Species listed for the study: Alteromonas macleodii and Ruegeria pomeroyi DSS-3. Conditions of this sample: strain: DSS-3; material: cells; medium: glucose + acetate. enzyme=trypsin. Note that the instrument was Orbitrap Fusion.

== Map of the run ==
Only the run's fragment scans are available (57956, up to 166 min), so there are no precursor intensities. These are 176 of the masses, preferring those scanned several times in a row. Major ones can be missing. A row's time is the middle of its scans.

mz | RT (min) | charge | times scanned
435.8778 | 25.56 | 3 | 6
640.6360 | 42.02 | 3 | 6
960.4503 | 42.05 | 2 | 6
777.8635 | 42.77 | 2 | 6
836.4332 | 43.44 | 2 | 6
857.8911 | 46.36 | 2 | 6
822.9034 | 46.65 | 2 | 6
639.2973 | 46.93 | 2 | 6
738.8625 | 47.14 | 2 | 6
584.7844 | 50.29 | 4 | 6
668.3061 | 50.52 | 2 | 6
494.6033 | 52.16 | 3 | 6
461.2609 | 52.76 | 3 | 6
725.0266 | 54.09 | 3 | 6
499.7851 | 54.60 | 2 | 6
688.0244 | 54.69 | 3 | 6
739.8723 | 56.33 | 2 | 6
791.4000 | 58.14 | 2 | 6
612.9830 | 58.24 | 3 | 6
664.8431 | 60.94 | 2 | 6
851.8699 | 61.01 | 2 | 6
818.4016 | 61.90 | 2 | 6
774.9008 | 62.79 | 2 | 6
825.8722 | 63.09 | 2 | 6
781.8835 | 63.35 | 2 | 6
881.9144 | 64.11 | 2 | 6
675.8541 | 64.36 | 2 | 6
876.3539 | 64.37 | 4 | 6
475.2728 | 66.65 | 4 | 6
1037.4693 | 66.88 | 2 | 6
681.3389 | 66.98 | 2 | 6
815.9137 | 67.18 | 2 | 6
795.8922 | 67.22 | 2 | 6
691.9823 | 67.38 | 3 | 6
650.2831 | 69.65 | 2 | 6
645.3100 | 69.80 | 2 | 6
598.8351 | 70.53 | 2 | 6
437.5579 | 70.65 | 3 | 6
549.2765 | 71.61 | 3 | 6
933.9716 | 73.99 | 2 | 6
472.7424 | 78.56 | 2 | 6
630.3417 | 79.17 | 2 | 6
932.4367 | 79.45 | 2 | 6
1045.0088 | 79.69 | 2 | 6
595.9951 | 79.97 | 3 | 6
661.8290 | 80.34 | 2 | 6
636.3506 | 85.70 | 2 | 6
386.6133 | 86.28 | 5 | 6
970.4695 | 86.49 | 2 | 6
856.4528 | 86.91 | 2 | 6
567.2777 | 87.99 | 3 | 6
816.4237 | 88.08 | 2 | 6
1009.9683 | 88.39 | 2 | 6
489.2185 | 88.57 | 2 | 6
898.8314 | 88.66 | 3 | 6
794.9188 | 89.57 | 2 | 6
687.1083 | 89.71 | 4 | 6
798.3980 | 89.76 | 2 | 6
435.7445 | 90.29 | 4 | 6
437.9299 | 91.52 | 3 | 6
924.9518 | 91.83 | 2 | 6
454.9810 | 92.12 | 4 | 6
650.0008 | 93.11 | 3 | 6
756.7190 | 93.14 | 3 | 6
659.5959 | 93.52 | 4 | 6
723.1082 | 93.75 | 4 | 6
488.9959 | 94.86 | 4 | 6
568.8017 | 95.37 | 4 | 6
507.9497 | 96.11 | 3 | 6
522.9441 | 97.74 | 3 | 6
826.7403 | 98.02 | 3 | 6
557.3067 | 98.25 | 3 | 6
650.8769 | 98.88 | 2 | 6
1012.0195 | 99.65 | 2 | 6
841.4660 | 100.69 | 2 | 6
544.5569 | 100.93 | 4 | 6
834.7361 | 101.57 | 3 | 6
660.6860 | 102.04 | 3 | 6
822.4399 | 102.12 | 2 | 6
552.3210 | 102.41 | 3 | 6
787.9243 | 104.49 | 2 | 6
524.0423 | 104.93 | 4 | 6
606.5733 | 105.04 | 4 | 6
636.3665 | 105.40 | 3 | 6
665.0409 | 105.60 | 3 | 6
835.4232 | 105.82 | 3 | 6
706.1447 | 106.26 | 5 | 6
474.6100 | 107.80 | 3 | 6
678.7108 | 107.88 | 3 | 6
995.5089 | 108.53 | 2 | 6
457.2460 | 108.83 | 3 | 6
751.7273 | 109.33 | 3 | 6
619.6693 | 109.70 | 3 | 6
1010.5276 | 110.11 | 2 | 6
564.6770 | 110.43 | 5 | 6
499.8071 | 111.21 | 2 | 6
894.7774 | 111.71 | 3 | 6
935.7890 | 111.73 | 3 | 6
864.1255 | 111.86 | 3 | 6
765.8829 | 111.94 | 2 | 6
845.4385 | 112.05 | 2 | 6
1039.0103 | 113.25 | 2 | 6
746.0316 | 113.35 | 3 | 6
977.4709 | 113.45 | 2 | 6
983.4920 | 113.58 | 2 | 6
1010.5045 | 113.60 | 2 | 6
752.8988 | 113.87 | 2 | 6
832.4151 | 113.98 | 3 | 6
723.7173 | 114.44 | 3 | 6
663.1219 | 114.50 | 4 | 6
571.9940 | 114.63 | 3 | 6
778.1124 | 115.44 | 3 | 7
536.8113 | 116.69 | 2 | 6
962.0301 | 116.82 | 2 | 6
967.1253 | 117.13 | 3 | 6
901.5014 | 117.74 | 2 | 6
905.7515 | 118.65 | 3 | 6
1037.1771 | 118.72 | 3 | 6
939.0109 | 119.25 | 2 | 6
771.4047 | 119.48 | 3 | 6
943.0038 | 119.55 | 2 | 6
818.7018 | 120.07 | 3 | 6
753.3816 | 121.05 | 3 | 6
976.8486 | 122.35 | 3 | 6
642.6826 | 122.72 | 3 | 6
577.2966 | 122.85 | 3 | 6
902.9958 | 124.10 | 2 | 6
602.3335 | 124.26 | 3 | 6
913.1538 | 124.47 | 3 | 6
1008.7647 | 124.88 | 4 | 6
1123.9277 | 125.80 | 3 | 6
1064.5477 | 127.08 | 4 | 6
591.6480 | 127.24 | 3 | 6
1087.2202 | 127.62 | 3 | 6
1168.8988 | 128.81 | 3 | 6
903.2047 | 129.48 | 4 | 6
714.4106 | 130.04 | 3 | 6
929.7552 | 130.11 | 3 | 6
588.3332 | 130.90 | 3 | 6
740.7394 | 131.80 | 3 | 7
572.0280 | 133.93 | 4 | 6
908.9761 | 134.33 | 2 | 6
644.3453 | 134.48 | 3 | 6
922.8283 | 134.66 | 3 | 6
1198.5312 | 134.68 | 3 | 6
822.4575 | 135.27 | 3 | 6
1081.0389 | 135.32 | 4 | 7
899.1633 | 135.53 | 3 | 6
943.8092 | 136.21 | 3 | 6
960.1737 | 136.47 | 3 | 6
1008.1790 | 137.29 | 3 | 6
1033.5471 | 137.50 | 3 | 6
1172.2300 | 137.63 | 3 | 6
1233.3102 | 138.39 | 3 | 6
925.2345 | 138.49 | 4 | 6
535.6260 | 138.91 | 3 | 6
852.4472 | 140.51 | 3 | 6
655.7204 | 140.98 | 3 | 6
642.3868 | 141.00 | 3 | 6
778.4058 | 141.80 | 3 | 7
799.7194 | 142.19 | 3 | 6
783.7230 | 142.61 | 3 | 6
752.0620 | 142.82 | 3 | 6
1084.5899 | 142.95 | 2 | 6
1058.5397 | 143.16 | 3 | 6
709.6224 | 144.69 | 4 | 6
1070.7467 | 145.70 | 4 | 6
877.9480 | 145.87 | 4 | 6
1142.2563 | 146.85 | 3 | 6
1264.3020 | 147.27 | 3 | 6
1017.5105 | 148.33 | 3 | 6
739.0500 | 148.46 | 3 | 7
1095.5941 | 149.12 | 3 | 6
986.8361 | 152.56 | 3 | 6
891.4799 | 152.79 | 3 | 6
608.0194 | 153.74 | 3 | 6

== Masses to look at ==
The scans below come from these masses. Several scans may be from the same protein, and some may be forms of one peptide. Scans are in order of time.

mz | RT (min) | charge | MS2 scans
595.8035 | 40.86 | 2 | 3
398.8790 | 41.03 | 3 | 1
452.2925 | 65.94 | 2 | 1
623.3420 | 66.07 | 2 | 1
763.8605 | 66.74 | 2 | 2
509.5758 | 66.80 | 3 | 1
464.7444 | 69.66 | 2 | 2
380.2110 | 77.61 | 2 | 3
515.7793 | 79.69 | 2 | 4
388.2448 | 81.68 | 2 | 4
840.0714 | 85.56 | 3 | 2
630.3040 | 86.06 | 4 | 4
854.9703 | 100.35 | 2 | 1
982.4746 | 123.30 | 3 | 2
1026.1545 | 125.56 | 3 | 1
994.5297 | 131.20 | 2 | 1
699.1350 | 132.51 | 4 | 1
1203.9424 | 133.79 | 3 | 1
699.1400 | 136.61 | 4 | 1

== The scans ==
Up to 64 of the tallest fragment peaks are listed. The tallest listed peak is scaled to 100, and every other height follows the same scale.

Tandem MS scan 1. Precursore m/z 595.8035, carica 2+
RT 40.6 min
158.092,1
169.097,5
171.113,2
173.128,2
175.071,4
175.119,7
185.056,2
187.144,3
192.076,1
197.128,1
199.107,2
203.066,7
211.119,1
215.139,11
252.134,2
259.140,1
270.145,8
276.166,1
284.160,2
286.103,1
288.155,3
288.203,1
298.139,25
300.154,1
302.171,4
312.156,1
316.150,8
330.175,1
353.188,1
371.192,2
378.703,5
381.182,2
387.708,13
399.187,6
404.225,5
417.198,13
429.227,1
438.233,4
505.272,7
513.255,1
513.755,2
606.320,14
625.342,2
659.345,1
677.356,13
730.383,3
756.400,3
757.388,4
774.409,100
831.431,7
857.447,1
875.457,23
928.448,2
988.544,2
Peptide matches:
- DSITPATTGATR 99%
From: 2,3,4,5-tetrahydropyridine-2,6-dicarboxylate N-succinyltransferase (dapD, Q5LN75)
What each peak is: 175.12: y1, 276.17: y2, 404.23: y4, 505.27: y5, 606.32: y6, 677.36: y7, 774.41: y8, 387.71: y8²⁺, 875.46: y9, 438.23: y9²⁺, 988.54: y10, 203.07: b2, 316.15: b3, 417.20: b4, 158.09: y1-NH3, 259.14: y2-NH3, 330.18: y3-NH3, 659.35: y7-H2O, 756.40: y8-H2O, 757.39: y8-NH3, 378.70: y8-H2O²⁺, 857.45: y9-H2O, 429.23: y9-H2O²⁺, 185.06: b2-H2O, 298.14: b3-H2O, 399.19: b4-H2O, 175.07: a2, 288.16: a3, 169.10: int. PA, 171.11: int. TP-CO, 187.14: int. IT-CO, 197.13: int. IT-H2O, 199.11: int. TP, 215.14: int. IT, 252.13: int. TPA-H2O, 270.15: int. TPA, 284.16: int. SIT-H2O, 302.17: int. SIT, 371.19: int. TPAT

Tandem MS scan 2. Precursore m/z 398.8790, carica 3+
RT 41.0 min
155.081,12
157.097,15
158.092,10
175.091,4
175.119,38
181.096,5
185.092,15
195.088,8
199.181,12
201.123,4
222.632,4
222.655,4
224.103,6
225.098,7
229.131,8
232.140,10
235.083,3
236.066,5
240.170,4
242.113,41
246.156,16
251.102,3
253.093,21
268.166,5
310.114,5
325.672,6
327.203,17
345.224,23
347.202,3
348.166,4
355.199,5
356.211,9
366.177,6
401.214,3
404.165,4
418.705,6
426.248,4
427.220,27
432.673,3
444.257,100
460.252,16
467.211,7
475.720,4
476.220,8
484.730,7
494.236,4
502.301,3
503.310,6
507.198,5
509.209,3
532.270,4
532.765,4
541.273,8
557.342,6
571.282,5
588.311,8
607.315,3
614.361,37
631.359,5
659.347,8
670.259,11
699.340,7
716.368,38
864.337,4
Peptide matches:
- LLDHGAQDVAR 99%
From: SIS domain protein (SPO1843, Q5LSC5)
What each peak is: 175.12: y1, 246.16: y2, 345.22: y3, 460.25: y4, 588.31: y5, 659.35: y6, 716.37: y7, 427.22: y8²⁺, 484.73: y9²⁺, 541.27: y10²⁺, 607.32: b6, 158.09: y1-NH3, 229.13: y2-NH3, 571.28: y5-NH3, 699.34: y7-NH3, 418.71: y8-NH3²⁺, 475.72: y9-H2O²⁺, 476.22: y9-NH3²⁺, 532.27: y10-H2O²⁺, 532.77: y10-NH3²⁺, 199.18: a2, 310.11: int. DHG, 366.18: int. LDH
Probably co-isolated: SPGIPTAR (2+, m/z 399.73): 185.09: b2, 242.11: b3, 347.20: y3, 355.20: b4, 444.26: y4, 557.34: y5, 614.36: y6

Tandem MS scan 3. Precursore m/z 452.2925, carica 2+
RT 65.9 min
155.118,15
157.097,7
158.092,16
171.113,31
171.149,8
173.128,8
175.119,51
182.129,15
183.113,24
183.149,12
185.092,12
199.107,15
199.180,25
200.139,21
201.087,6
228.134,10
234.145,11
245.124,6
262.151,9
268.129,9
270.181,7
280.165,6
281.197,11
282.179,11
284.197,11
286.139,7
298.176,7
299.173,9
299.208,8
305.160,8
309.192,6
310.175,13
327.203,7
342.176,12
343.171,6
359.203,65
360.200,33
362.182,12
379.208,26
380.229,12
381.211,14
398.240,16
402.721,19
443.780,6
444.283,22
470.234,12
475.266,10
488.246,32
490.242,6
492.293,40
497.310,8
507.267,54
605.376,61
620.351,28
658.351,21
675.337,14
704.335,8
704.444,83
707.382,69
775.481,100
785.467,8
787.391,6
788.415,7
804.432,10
Peptide matches:
- KAVLLGFR 99%
From: 2,3,4,5-tetrahydropyridine-2,6-dicarboxylate N-succinyltransferase (dapD, Q5LN75)
What each peak is: 175.12: y1, 379.21: y3, 492.29: y4, 605.38: y5, 704.44: y6, 775.48: y7, 200.14: b2, 299.21: b3, 158.09: y1-NH3, 305.16: y2-NH3, 362.18: y3-NH3, 475.27: y4-NH3, 182.13: b2-H2O, 183.11: b2-NH3, 281.20: b3-H2O, 282.18: b3-NH3, 443.78: parent-NH3²⁺, 171.11: int. AV, 284.20: int. AVL
Probably co-isolated: QVVAVAEGIEPSR (3+, m/z 452.25): 228.13: b2, 262.15: y2, 327.20: b3, 359.20: y3, 398.24: b4, 488.25: y4, 497.31: b5, 658.35: y6, 787.39: y7

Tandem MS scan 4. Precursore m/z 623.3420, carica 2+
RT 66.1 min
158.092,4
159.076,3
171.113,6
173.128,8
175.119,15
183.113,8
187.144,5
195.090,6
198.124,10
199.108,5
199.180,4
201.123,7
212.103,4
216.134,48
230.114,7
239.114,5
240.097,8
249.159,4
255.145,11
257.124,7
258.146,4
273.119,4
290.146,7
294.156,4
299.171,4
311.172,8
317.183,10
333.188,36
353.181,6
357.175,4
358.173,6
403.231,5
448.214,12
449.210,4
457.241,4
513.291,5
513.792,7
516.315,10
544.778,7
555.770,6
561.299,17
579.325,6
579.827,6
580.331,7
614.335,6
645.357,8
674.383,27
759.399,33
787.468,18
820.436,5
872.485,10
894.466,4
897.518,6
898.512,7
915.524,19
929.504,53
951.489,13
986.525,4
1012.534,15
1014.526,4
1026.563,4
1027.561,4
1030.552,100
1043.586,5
Peptide matches:
- SKTGINELLRD 99%
From: 2,3,4,5-tetrahydropyridine-2,6-dicarboxylate N-succinyltransferase (dapD, Q5LN75)
What each peak is: 290.15: y2, 403.23: y3, 516.32: y4, 645.36: y5, 759.40: y6, 872.49: y7, 929.50: y8, 1030.55: y9, 579.83: y10²⁺, 216.13: b2, 317.18: b3, 273.12: y2-NH3, 1012.53: y9-H2O, 198.12: b2-H2O, 199.11: b2-NH3, 299.17: b3-H2O, 357.18: b4-NH3, 614.34: parent-H2O²⁺, 159.08: int. TG, 171.11: int. GI, 580.33: y10²⁺ 13C
Probably co-isolated: VTQQILLDGTR (2+, m/z 622.35): 175.12: y1, 201.12: b2, 333.19: y3, 448.21: y4, 457.24: b4, 561.30: y5, 674.38: y6, 787.47: y7, 915.52: y8, 1043.59: y9

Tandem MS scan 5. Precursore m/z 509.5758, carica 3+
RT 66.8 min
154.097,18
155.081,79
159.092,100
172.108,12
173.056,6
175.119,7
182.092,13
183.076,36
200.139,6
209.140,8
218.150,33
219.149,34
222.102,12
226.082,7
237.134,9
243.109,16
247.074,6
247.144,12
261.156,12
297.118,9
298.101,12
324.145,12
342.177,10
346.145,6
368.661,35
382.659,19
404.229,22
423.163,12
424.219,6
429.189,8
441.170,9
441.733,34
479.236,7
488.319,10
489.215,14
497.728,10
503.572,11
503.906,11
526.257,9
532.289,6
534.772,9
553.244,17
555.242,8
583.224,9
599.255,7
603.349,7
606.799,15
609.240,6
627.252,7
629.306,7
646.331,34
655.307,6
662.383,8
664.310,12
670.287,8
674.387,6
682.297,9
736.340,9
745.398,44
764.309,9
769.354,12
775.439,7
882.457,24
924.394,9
Peptide matches:
- QADGSWHVNQWAK 99%
From: 2,3,4,5-tetrahydropyridine-2,6-dicarboxylate N-succinyltransferase (dapD, Q5LN75)
What each peak is: 218.15: y2, 404.23: y3, 532.29: y4, 646.33: y5, 745.40: y6, 882.46: y7, 441.73: y7²⁺, 534.77: y8²⁺, 606.80: y10²⁺, 664.31: y11²⁺, 200.14: y2-H2O, 629.31: y5-NH3, 526.26: y8-NH3²⁺, 655.31: y11-H2O²⁺, 182.09: b2-H2O, 183.08: b2-NH3, 297.12: b3-H2O, 298.10: b3-NH3, 441.17: b5-H2O, 627.25: b6-H2O, 764.31: b7-H2O, 382.66: b7-H2O²⁺, 489.22: b9-H2O²⁺, 553.24: b10-H2O²⁺, 682.30: b12-NH3²⁺, 172.11: a2, 503.57: parent-H2O³⁺, 173.06: int. DG, 209.14: int. HV-CO, 237.13: int. HV, 243.11: int. NQ, 324.15: int. WH, 342.18: int. VNQ, 429.19: int. NQW, 479.24: int. HVNQ, 159.09: imm W, 503.91: parent-H2O³⁺ 13C

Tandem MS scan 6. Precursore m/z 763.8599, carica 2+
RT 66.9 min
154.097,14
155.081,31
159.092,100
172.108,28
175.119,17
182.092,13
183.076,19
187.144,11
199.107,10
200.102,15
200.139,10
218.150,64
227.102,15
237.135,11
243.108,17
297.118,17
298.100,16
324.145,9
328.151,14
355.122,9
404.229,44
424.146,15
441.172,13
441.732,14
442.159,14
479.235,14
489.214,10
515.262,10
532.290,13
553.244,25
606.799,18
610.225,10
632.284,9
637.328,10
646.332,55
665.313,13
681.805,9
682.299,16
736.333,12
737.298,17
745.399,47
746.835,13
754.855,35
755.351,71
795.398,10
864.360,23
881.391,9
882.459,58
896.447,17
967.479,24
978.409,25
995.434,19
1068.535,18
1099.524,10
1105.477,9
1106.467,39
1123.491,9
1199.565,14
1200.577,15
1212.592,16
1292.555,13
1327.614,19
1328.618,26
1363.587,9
Same neutral mass as scan 5, in a different charge state and at about the same time. Recurring here: that scan's y2, y3, y4, y5, y6, y7, y7²⁺ and y10²⁺.
Peptide matches:
- QADGSWHVNQWAK 99%
From: 2,3,4,5-tetrahydropyridine-2,6-dicarboxylate N-succinyltransferase (dapD, Q5LN75)
What each peak is: 218.15: y2, 404.23: y3, 532.29: y4, 646.33: y5, 745.40: y6, 882.46: y7, 441.73: y7²⁺, 1068.54: y8, 1212.59: y10, 606.80: y10²⁺, 1327.61: y11, 200.10: b2, 881.39: b8, 995.43: b9, 1123.49: b10, 200.14: y2-H2O, 515.26: y4-NH3, 182.09: b2-H2O, 183.08: b2-NH3, 297.12: b3-H2O, 298.10: b3-NH3, 355.12: b4-NH3, 441.17: b5-H2O, 442.16: b5-NH3, 864.36: b8-NH3, 978.41: b9-NH3, 489.21: b9-H2O²⁺, 1105.48: b10-H2O, 1106.47: b10-NH3, 553.24: b10-H2O²⁺, 1292.56: b11-NH3, 1363.59: b12-NH3, 681.81: b12-H2O²⁺, 682.30: b12-NH3²⁺, 172.11: a2, 754.86: parent-H2O²⁺, 755.35: parent-NH3²⁺, 237.14: int. HV, 243.11: int. NQ, 324.15: int. WH, 479.24: int. HVNQ, 159.09: imm W
Probably co-isolated: VPETMATSAAYVER (2+, m/z 762.87): 175.12: y1, 637.33: y5, 795.40: y7, 896.45: y8, 967.48: y9, 1199.57: y11, 1328.62: y12

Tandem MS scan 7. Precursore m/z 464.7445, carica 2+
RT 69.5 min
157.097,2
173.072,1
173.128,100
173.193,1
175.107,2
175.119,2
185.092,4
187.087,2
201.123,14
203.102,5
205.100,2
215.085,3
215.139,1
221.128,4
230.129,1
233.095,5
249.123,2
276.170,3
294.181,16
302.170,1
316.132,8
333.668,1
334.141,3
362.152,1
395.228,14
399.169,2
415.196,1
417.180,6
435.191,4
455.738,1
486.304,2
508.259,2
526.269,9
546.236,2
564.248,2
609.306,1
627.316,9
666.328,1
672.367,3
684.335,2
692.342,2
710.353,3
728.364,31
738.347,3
Peptide matches:
- SLTTMTFK 99%
From: Transcription regulator AsnC/Lrp ligand binding domain-containing protein (SPO1164, Q5LU91)
What each peak is: 294.18: y2, 395.23: y3, 526.27: y4, 627.32: y5, 728.36: y6, 201.12: b2, 302.17: b3, 276.17: y2-H2O, 508.26: y4-H2O, 609.31: y5-H2O, 710.35: y6-H2O, 173.13: a2, 455.74: parent-H2O²⁺, 175.11: int. TT-CO, 185.09: int. TT-H2O, 203.10: int. TT, 205.10: int. TM-CO, 215.09: int. TM-H2O, 215.14: int. LT, 221.13: int. TF-CO, 233.10: int. TM, 249.12: int. TF, 316.13: int. TTM-H2O, 334.14: int. TTM, 435.19: int. TTMT

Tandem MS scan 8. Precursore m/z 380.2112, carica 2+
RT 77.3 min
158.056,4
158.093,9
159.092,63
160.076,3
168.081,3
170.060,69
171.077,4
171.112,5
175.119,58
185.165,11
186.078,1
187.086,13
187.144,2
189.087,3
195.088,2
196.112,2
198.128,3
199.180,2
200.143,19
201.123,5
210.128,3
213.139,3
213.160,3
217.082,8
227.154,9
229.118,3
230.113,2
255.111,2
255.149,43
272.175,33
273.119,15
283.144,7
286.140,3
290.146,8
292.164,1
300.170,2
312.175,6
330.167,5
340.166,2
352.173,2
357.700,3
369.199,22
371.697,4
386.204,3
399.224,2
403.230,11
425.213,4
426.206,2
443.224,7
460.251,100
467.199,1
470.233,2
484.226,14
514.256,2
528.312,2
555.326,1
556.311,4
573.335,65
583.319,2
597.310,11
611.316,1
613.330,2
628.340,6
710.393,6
Peptide matches: no confident match

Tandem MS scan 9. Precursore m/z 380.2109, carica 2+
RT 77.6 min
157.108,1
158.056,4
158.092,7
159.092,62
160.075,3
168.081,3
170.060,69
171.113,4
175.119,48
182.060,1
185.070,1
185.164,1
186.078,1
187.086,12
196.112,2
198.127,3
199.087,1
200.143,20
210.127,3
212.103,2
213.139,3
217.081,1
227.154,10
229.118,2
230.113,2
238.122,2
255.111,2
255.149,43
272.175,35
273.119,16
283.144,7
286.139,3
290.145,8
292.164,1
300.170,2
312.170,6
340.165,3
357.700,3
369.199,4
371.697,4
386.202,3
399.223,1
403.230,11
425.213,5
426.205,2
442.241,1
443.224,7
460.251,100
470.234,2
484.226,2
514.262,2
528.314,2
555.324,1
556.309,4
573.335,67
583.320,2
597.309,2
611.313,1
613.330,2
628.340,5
Peptide matches:
- KAADQAR 10%
- QTAAAAAR 5%
- GEKAQAR 5%
- something unlisted 80%
From: Translation initiation factor IF-2 (infB, A0A126PZ42, Alteromonas macleodii), if the peptide is right
What each peak is for the leading candidate: 175.12: y1, 200.14: b2, 386.20: b4, 514.26: b5, 157.11: y1-H2O, 158.09: y1-NH3, 371.70: parent-NH3²⁺

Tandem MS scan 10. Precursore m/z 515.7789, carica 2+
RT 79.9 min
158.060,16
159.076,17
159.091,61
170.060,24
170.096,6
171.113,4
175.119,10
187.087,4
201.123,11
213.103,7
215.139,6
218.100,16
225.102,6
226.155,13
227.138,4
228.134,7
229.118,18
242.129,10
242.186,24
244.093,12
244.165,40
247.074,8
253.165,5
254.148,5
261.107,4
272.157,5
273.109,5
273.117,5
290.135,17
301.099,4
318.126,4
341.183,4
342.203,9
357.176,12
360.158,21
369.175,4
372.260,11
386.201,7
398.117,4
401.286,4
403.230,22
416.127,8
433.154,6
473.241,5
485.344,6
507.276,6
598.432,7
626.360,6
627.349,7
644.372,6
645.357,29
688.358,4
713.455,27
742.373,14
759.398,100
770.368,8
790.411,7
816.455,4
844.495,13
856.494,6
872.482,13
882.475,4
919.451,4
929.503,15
Against scan 4, this peptide measures about 215.13 Da lighter. Shared peaks include that scan's y3, y5, y6, y7 and y8.
Peptide matches:
- TGINELLRD 99%
From: 2,3,4,5-tetrahydropyridine-2,6-dicarboxylate N-succinyltransferase (dapD, Q5LN75)
What each peak is: 403.23: y3, 645.36: y5, 759.40: y6, 872.48: y7, 929.50: y8, 159.08: b2, 272.16: b3, 386.20: b4, 273.12: y2-NH3, 627.35: y5-H2O, 742.37: y6-NH3, 254.15: b3-H2O, 369.18: b4-NH3, 244.17: a3, 357.18: int. INE
Probably co-isolated: WMDILKPK (2+, m/z 515.79): 318.13: b2, 372.26: y3, 433.15: b3, 485.34: y4, 598.43: y5, 713.46: y6, 844.50: y7

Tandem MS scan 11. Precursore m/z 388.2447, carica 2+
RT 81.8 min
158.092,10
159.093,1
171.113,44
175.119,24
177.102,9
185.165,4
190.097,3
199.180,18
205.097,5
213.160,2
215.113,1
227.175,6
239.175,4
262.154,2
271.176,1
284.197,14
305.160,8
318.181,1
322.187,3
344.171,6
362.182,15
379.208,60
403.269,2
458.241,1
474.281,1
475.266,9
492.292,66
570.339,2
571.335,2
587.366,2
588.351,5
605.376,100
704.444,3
Compared with scan 3, the neutral mass is about 128.10 Da lighter. Shared peaks include scan 3's y1, y3, y4, y5 and y6. Shifted by that mass: scan 3's b3 to 171.11 (b2 here).
Peptide matches:
- AVLLGFR 99%
From: 2,3,4,5-tetrahydropyridine-2,6-dicarboxylate N-succinyltransferase (dapD, Q5LN75)
What each peak is: 175.12: y1, 322.19: y2, 379.21: y3, 492.29: y4, 605.38: y5, 704.44: y6, 171.11: b2, 284.20: b3, 158.09: y1-NH3, 305.16: y2-NH3, 362.18: y3-NH3, 474.28: y4-H2O, 475.27: y4-NH3, 588.35: y5-NH3, 177.10: int. GF-CO, 185.17: int. VL-CO, 199.18: int. LL-CO, 205.10: int. GF, 213.16: int. VL, 227.18: int. LL, 318.18: int. LGF

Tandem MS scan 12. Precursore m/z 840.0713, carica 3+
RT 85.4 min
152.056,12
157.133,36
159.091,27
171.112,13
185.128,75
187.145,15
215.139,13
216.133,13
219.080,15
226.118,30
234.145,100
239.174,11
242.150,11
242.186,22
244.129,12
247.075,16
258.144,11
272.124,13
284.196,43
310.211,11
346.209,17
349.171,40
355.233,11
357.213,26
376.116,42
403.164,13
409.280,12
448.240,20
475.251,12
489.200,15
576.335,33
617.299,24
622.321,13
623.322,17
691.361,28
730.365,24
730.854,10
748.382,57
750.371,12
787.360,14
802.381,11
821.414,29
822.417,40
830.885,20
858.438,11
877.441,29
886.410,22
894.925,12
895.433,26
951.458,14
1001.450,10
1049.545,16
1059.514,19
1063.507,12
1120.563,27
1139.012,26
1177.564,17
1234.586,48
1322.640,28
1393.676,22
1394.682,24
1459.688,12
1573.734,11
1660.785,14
Peptide matches:
- IKDMEIQSGGPQGGGWWDKVDSK 99%
From: 2,3,4,5-tetrahydropyridine-2,6-dicarboxylate N-succinyltransferase (dapD, Q5LN75)
What each peak is: 234.15: y2, 349.17: y3, 448.24: y4, 576.34: y5, 691.36: y6, 877.44: y7, 1063.51: y8, 1177.56: y10, 1234.59: y11, 1459.69: y13, 1573.73: y15, 1660.79: y16, 830.89: y16²⁺, 894.93: y17²⁺, 951.46: y18²⁺, 1139.01: y21²⁺, 802.38: y22³⁺, 242.19: b2, 357.21: b3, 617.30: b5, 858.44: b7, 1059.51: b10, 216.13: y2-H2O, 886.41: y17-NH3²⁺, 219.08: int. DM-CO, 226.12: int. PQ, 242.15: int. IQ, 244.13: int. KD, 247.08: int. DM, 376.12: int. DME, 489.20: int. DMEI, 159.09: imm W, 895.43: y17²⁺ 13C

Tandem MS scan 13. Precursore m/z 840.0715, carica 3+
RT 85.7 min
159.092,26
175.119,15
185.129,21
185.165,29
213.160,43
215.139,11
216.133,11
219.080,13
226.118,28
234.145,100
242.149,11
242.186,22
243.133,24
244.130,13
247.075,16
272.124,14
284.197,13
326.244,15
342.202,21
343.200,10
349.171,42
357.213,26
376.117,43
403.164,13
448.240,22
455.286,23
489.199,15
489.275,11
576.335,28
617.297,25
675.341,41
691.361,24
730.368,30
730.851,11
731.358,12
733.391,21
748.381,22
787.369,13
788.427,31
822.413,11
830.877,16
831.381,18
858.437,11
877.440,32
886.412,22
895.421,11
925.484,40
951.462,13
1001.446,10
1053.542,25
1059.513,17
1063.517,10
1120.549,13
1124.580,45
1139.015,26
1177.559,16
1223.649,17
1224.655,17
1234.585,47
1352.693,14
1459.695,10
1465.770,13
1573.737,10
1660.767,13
The same precursor as scan 12 and at about the same time. Recurring here: that scan's y8, y10, y11, y13, y15, y16, y18²⁺ and y21²⁺.
Peptide matches:
- IKDMEIQSGGPQGGGWWDKVDSK 99%
From: 2,3,4,5-tetrahydropyridine-2,6-dicarboxylate N-succinyltransferase (dapD, Q5LN75)
What each peak is: 234.15: y2, 349.17: y3, 448.24: y4, 576.34: y5, 691.36: y6, 877.44: y7, 1063.52: y8, 1120.55: y9, 1177.56: y10, 1234.59: y11, 1459.70: y13, 1573.74: y15, 787.37: y15²⁺, 1660.77: y16, 951.46: y18²⁺, 1139.02: y21²⁺, 242.19: b2, 357.21: b3, 617.30: b5, 858.44: b7, 1059.51: b10, 216.13: y2-H2O, 886.41: y17-NH3²⁺, 215.14: int. EI-CO, 219.08: int. DM-CO, 226.12: int. PQ, 242.15: int. IQ, 243.13: int. EI, 244.13: int. KD, 247.08: int. DM, 343.20: int. DKV, 376.12: int. DME, 489.20: int. DMEI, 159.09: imm W

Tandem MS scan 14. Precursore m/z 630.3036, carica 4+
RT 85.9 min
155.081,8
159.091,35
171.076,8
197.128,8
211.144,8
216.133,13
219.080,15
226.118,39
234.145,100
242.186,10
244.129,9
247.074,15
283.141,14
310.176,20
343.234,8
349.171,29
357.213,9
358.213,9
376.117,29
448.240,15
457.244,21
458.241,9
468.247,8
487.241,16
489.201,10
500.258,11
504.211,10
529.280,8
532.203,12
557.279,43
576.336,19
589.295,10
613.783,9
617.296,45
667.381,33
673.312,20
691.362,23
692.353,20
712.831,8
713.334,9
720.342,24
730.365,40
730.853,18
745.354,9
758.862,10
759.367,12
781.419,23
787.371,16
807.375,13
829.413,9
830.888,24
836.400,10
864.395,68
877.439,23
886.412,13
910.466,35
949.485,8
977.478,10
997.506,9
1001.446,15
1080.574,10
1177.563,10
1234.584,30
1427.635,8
The same neutral mass as scan 12, at another charge and at about the same time. Recurring here: that scan's y3, y4, y5, y6, y7, y10, y11 and y16²⁺.
Peptide matches:
- IKDMEIQSGGPQGGGWWDKVDSK 99%
From: 2,3,4,5-tetrahydropyridine-2,6-dicarboxylate N-succinyltransferase (dapD, Q5LN75)
What each peak is: 234.15: y2, 349.17: y3, 448.24: y4, 576.34: y5, 691.36: y6, 877.44: y7, 1177.56: y10, 1234.58: y11, 487.24: y13³⁺, 758.86: y14²⁺, 787.37: y15²⁺, 830.89: y16²⁺, 242.19: b2, 357.21: b3, 617.30: b5, 216.13: y2-H2O, 673.31: y12-NH3²⁺, 886.41: y17-NH3²⁺, 155.08: int. GP, 219.08: int. DM-CO, 226.12: int. PQ, 244.13: int. KD, 247.07: int. DM, 283.14: int. GPQ, 376.12: int. DME, 489.20: int. DMEI, 504.21: int. KDME, 529.28: int. WDKV, 159.09: imm W, 759.37: y14²⁺ 13C

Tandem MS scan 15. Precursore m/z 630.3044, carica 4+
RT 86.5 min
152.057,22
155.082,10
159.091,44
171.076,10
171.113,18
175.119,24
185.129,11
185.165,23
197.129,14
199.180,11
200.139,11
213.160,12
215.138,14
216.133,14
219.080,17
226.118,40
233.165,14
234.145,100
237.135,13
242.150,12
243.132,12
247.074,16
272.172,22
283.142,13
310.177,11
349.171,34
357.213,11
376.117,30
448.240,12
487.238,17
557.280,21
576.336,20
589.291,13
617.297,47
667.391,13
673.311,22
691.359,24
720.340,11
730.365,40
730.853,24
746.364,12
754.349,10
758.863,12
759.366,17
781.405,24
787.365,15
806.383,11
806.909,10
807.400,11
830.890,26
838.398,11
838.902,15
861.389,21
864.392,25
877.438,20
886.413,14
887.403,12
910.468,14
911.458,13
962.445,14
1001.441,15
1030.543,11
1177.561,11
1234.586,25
The same precursor as scan 14. Recurring here: that scan's y6, y7, y10, y11, y13³⁺, y14²⁺, y15²⁺ and y16²⁺.
Peptide matches:
- IKDMEIQSGGPQGGGWWDKVDSK 99%
From: 2,3,4,5-tetrahydropyridine-2,6-dicarboxylate N-succinyltransferase (dapD, Q5LN75)
What each peak is: 234.15: y2, 349.17: y3, 448.24: y4, 576.34: y5, 691.36: y6, 877.44: y7, 1177.56: y10, 589.29: y10²⁺, 1234.59: y11, 487.24: y13³⁺, 758.86: y14²⁺, 787.37: y15²⁺, 830.89: y16²⁺, 357.21: b3, 617.30: b5, 216.13: y2-H2O, 673.31: y12-NH3²⁺, 886.41: y17-NH3²⁺, 155.08: int. GP, 215.14: int. EI-CO, 219.08: int. DM-CO, 226.12: int. PQ, 242.15: int. IQ, 243.13: int. EI, 247.07: int. DM, 283.14: int. GPQ, 376.12: int. DME, 159.09: imm W, 759.37: y14²⁺ 13C

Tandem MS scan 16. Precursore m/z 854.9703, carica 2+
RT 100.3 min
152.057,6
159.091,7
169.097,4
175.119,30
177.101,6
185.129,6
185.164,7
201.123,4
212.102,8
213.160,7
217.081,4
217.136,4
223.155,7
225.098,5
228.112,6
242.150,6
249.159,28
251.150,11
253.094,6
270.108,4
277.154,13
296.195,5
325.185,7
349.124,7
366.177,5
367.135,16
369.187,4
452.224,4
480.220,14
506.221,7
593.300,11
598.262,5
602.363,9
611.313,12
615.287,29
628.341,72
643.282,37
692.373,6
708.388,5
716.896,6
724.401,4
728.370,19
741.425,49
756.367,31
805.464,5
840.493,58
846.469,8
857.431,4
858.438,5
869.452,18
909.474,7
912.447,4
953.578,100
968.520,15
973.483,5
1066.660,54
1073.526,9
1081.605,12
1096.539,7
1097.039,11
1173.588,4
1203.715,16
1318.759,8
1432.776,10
Peptide matches:
- YINDHLLVIPNIER 99%
From: Transcription regulator AsnC/Lrp ligand binding domain-containing protein (SPO1164, Q5LU91)
What each peak is: 175.12: y1, 628.34: y5, 741.43: y6, 840.49: y7, 953.58: y8, 1066.66: y9, 1203.72: y10, 602.36: y10²⁺, 1432.78: y12, 716.90: y12²⁺, 277.15: b2, 506.22: b4, 643.28: b5, 756.37: b6, 869.45: b7, 968.52: b8, 1081.61: b9, 611.31: y5-NH3, 724.40: y6-NH3, 708.39: y12-NH3²⁺, 249.16: a2, 615.29: a5, 728.37: a6, 185.16: int. LV-CO, 212.10: int. PN, 213.16: int. LV, 223.16: int. HL-CO, 225.10: int. DH-CO, 251.15: int. HL, 253.09: int. DH, 325.19: int. IPN, 366.18: int. DHL, 367.14: int. NDH, 480.22: int. INDH

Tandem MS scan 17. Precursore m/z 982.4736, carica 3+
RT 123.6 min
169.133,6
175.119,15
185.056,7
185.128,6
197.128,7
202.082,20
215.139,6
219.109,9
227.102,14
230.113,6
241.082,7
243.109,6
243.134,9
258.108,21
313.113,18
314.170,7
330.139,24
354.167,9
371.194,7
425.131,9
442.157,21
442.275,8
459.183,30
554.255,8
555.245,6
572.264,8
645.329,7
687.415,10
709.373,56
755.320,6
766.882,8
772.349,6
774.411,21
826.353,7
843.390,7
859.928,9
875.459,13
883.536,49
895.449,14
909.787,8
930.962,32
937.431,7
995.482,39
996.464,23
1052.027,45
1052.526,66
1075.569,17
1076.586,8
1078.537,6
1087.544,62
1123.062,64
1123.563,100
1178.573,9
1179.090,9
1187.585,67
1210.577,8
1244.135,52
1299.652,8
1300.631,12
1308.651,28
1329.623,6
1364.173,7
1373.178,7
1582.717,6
Compared with scan 1, the neutral mass is about 1754.81 Da heavier. The peaks in common include scan 1's y1, y8 and y9.
Peptide matches:
- SNQELEAAIEAAWDARDSITPATTGATR 90%
From: 2,3,4,5-tetrahydropyridine-2,6-dicarboxylate N-succinyltransferase (dapD, Q5LN75)
What each peak is: 175.12: y1, 774.41: y8, 875.46: y9, 1075.57: y11, 709.37: y14²⁺, 766.88: y15²⁺, 859.93: y16²⁺, 895.45: y17²⁺, 930.96: y18²⁺, 995.48: y19²⁺, 1052.03: y20²⁺, 1087.54: y21²⁺, 1123.06: y22²⁺, 1187.59: y23²⁺, 1244.14: y24²⁺, 1308.65: y25²⁺, 202.08: b2, 330.14: b3, 459.18: b4, 572.26: b5, 772.35: b7, 843.39: b8, 1078.54: y21-H2O²⁺, 1178.57: y23-H2O²⁺, 1299.65: y25-H2O²⁺, 1364.17: y26-NH3²⁺, 185.06: b2-NH3, 313.11: b3-NH3, 442.16: b4-NH3, 554.26: b5-H2O, 555.25: b5-NH3, 755.32: b7-NH3, 826.35: b8-NH3, 1582.72: b15-NH3, 185.13: int. AI, 197.13: int. IT-H2O, 215.14: int. IT, 230.11: int. TGA, 243.11: int. NQ, 243.13: int. EL, 258.11: int. QE, 314.17: int. LEA, 371.19: int. QEL, 1052.53: y20²⁺ 13C, 1123.56: y22²⁺ 13C

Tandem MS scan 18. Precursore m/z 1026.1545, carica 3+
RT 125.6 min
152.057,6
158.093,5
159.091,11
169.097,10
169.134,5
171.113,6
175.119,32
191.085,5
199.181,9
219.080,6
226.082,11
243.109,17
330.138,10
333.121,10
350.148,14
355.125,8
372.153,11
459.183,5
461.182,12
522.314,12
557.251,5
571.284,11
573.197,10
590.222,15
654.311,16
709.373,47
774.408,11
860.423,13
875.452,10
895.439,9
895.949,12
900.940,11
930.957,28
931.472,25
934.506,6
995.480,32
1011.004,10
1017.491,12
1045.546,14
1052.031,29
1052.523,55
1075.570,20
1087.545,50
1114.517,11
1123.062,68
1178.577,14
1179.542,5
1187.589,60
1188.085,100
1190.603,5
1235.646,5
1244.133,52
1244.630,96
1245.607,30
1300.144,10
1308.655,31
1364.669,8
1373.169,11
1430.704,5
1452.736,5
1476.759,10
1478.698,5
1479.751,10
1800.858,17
Compared with scan 17, this peptide measures about 131.04 Da heavier. The peaks in common include scan 17's y18²⁺, y19²⁺, y20²⁺, y21²⁺, y22²⁺, y23²⁺, y24²⁺ and y25²⁺. Shifted by that mass: that scan's b2 to 333.12 (b3 here), b3 to 461.18 (b4 here), b4 to 590.22 (b5 here).
Peptide matches:
- MSNQELEAAIEAAWDARDSITPATTGATR 99%
From: 2,3,4,5-tetrahydropyridine-2,6-dicarboxylate N-succinyltransferase (dapD, Q5LN75)
What each peak is: 175.12: y1, 774.41: y8, 875.45: y9, 1075.57: y11, 1190.60: y12, 709.37: y14²⁺, 895.44: y17²⁺, 930.96: y18²⁺, 995.48: y19²⁺, 1052.03: y20²⁺, 1087.55: y21²⁺, 1123.06: y22²⁺, 1187.59: y23²⁺, 1244.13: y24²⁺, 1308.66: y25²⁺, 219.08: b2, 333.12: b3, 461.18: b4, 590.22: b5, 158.09: y1-NH3, 1178.58: y23-H2O²⁺, 1300.14: y25-NH3²⁺, 573.20: b5-NH3, 191.09: a2, 169.10: int. PA, 243.11: int. NQ, 330.14: int. SNQ, 372.15: int. NQE, 459.18: int. SNQE, 159.09: imm W, 895.95: y17²⁺ 13C, 1188.09: y23²⁺ 13C, 1244.63: y24²⁺ 13C

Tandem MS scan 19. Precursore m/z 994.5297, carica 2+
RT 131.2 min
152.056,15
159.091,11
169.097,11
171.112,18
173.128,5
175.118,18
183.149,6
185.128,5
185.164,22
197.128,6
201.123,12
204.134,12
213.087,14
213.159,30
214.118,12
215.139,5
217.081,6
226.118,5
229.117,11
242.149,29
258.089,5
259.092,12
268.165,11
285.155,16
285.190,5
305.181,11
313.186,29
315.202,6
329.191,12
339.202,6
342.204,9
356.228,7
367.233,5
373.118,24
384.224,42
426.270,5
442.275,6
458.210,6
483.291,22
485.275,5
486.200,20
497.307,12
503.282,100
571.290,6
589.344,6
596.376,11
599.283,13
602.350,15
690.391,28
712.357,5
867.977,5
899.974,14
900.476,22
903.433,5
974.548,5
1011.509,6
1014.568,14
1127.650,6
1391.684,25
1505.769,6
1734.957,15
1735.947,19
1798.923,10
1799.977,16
Peptide matches:
- AVAAAVLGDGNAVEFVPTTGK at M+1 90%
From: Glutamate/glutamine/aspartate/asparagine ABC transporter, periplasmic substrate-binding protein (SPO0519, Q5LW24)
What each peak is: 204.13: y2, 305.18: y3, 503.28: y5, 602.35: y6, 1391.68: y14, 171.11: b2, 242.15: b3, 313.19: b4, 384.22: b5, 483.29: b6, 596.38: b7, 485.28: y5-H2O, 1798.92: y19-H2O, 899.97: y19-H2O²⁺, 285.19: a4, 356.23: a5, 185.16: int. VL-CO, 197.13: int. VP, 201.12: int. VE-CO, 213.16: int. VL, 214.12: int. AAA, 229.12: int. VE, 285.16: int. NAV, 900.48: y19-H2O²⁺ 13C

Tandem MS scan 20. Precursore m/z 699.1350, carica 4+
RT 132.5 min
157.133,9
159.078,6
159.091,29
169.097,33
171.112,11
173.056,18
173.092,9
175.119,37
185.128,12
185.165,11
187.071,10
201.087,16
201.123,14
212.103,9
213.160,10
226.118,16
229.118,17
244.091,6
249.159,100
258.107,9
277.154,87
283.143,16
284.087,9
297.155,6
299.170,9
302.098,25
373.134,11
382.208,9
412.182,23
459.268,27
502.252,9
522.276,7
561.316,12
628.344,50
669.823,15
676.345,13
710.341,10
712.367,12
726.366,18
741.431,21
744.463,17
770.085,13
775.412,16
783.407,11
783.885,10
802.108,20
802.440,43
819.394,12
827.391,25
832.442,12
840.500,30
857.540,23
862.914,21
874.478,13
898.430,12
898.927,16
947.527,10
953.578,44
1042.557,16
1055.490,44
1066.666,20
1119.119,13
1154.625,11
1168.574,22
Against scan 16, the neutral mass is about 1084.58 Da heavier. The peaks in common include that scan's y1, y5, y6, y7, y8 and y9.
Peptide matches:
- LYIPAGADVGKYINDHLLVIPNIER 90%
From: Transcription regulator AsnC/Lrp ligand binding domain-containing protein (SPO1164, Q5LU91)
What each peak is: 175.12: y1, 628.34: y5, 741.43: y6, 840.50: y7, 953.58: y8, 1066.67: y9, 947.53: y16²⁺, 802.11: y22³⁺, 277.15: b2, 783.41: b8-H2O, 249.16: a2, 226.12: int. PAG, 244.09: int. GAD, 297.16: int. PAGA, 412.18: int. PAGAD, 802.44: y22³⁺ 13C
Probably co-isolated: DGEAASFGGHIGYNFDLGNR (3+, m/z 699.66): 173.06: b2, 302.10: b3, 373.13: b4, 459.27: y4, 1055.49: y9, 1168.57: y10

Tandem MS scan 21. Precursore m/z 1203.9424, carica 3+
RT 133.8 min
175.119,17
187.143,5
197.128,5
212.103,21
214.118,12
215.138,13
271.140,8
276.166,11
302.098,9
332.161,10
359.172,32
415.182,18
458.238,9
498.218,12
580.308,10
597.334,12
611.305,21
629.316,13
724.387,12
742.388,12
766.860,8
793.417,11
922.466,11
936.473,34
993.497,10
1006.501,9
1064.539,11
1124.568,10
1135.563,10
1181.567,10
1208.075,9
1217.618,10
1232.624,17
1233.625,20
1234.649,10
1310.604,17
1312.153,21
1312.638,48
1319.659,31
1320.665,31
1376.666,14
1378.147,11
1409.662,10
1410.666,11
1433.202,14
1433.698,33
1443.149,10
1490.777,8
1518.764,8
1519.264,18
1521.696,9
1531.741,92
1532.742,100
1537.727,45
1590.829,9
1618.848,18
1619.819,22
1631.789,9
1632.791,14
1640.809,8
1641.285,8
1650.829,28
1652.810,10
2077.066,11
Peptide matches: not identified

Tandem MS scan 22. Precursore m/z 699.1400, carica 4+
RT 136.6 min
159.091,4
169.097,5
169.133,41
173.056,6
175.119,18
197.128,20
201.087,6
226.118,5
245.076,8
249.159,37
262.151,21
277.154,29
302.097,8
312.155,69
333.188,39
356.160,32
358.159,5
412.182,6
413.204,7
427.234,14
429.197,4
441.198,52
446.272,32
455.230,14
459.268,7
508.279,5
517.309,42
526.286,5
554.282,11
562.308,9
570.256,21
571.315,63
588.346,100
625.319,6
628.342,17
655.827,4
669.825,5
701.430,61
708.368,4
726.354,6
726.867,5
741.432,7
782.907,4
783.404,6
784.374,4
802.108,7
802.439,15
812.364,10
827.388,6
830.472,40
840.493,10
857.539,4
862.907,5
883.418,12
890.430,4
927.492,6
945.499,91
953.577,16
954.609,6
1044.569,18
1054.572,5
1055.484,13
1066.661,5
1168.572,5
Same precursor as scan 20, but 4 min later. The peaks in common include that scan's b2, y1, y5, y7, y8, y9 and y22³⁺.
Peptide matches:
- LYIPAGADVGKYINDHLLVIPNIER 90%
From: Transcription regulator AsnC/Lrp ligand binding domain-containing protein (SPO1164, Q5LU91)
What each peak is: 175.12: y1, 628.34: y5, 840.49: y7, 953.58: y8, 1066.66: y9, 1054.57: y18²⁺, 802.11: y22³⁺, 277.15: b2, 783.40: b8-H2O, 249.16: a2, 802.44: y22³⁺ 13C

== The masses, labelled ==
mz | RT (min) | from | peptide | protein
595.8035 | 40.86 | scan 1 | DSITPATTGATR | dapD
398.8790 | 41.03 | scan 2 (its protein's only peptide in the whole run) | LLDHGAQDVAR | SIS domain protein (Q5LSC5) (rests on one peptide)
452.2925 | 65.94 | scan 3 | KAVLLGFR | dapD
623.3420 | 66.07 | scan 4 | SKTGINELLRD | dapD
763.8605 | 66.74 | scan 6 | QADGSWHVNQWAK | dapD
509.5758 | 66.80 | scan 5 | QADGSWHVNQWAK | dapD
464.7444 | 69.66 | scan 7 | SLTTMTFK | Transcription regulator AsnC/Lrp ligand binding domain-containing protein (Q5LU91)
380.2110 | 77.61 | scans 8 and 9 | KAADQAR (only a guess) | infB, if the peptide is right
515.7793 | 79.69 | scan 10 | TGINELLRD | dapD
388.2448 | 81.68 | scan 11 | AVLLGFR | dapD
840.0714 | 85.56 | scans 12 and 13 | IKDMEIQSGGPQGGGWWDKVDSK | dapD
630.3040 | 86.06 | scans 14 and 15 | IKDMEIQSGGPQGGGWWDKVDSK | dapD
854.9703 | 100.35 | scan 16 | YINDHLLVIPNIER | Transcription regulator AsnC/Lrp ligand binding domain-containing protein (Q5LU91)
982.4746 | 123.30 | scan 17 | SNQELEAAIEAAWDARDSITPATTGATR | dapD
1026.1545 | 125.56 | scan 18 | MSNQELEAAIEAAWDARDSITPATTGATR | dapD
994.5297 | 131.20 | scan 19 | AVAAAVLGDGNAVEFVPTTGK at M+1 | Glutamate/glutamine/aspartate/asparagine ABC transporter, periplasmic substrate-binding protein (Q5LW24)
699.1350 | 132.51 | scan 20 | LYIPAGADVGKYINDHLLVIPNIER | Transcription regulator AsnC/Lrp ligand binding domain-containing protein (Q5LU91)
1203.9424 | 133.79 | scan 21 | no label | -
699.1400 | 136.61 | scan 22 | LYIPAGADVGKYINDHLLVIPNIER | Transcription regulator AsnC/Lrp ligand binding domain-containing protein (Q5LU91)

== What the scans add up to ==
- Scans 1, 3, 4, 5, 6, 10, 11, 12, 13, 14, 15, 17 and 18: 9 peptides of 2,3,4,5-tetrahydropyridine-2,6-dicarboxylate N-succinyltransferase (dapD, Q5LN75). These scans cover residues 1-29, 50-93 and 265-275 of its 275 residues.
- Scans 7, 16, 20 and 22: 3 peptides of Transcription regulator AsnC/Lrp ligand binding domain-containing protein (SPO1164, Q5LU91). These scans cover residues 61-93 of its 95 residues.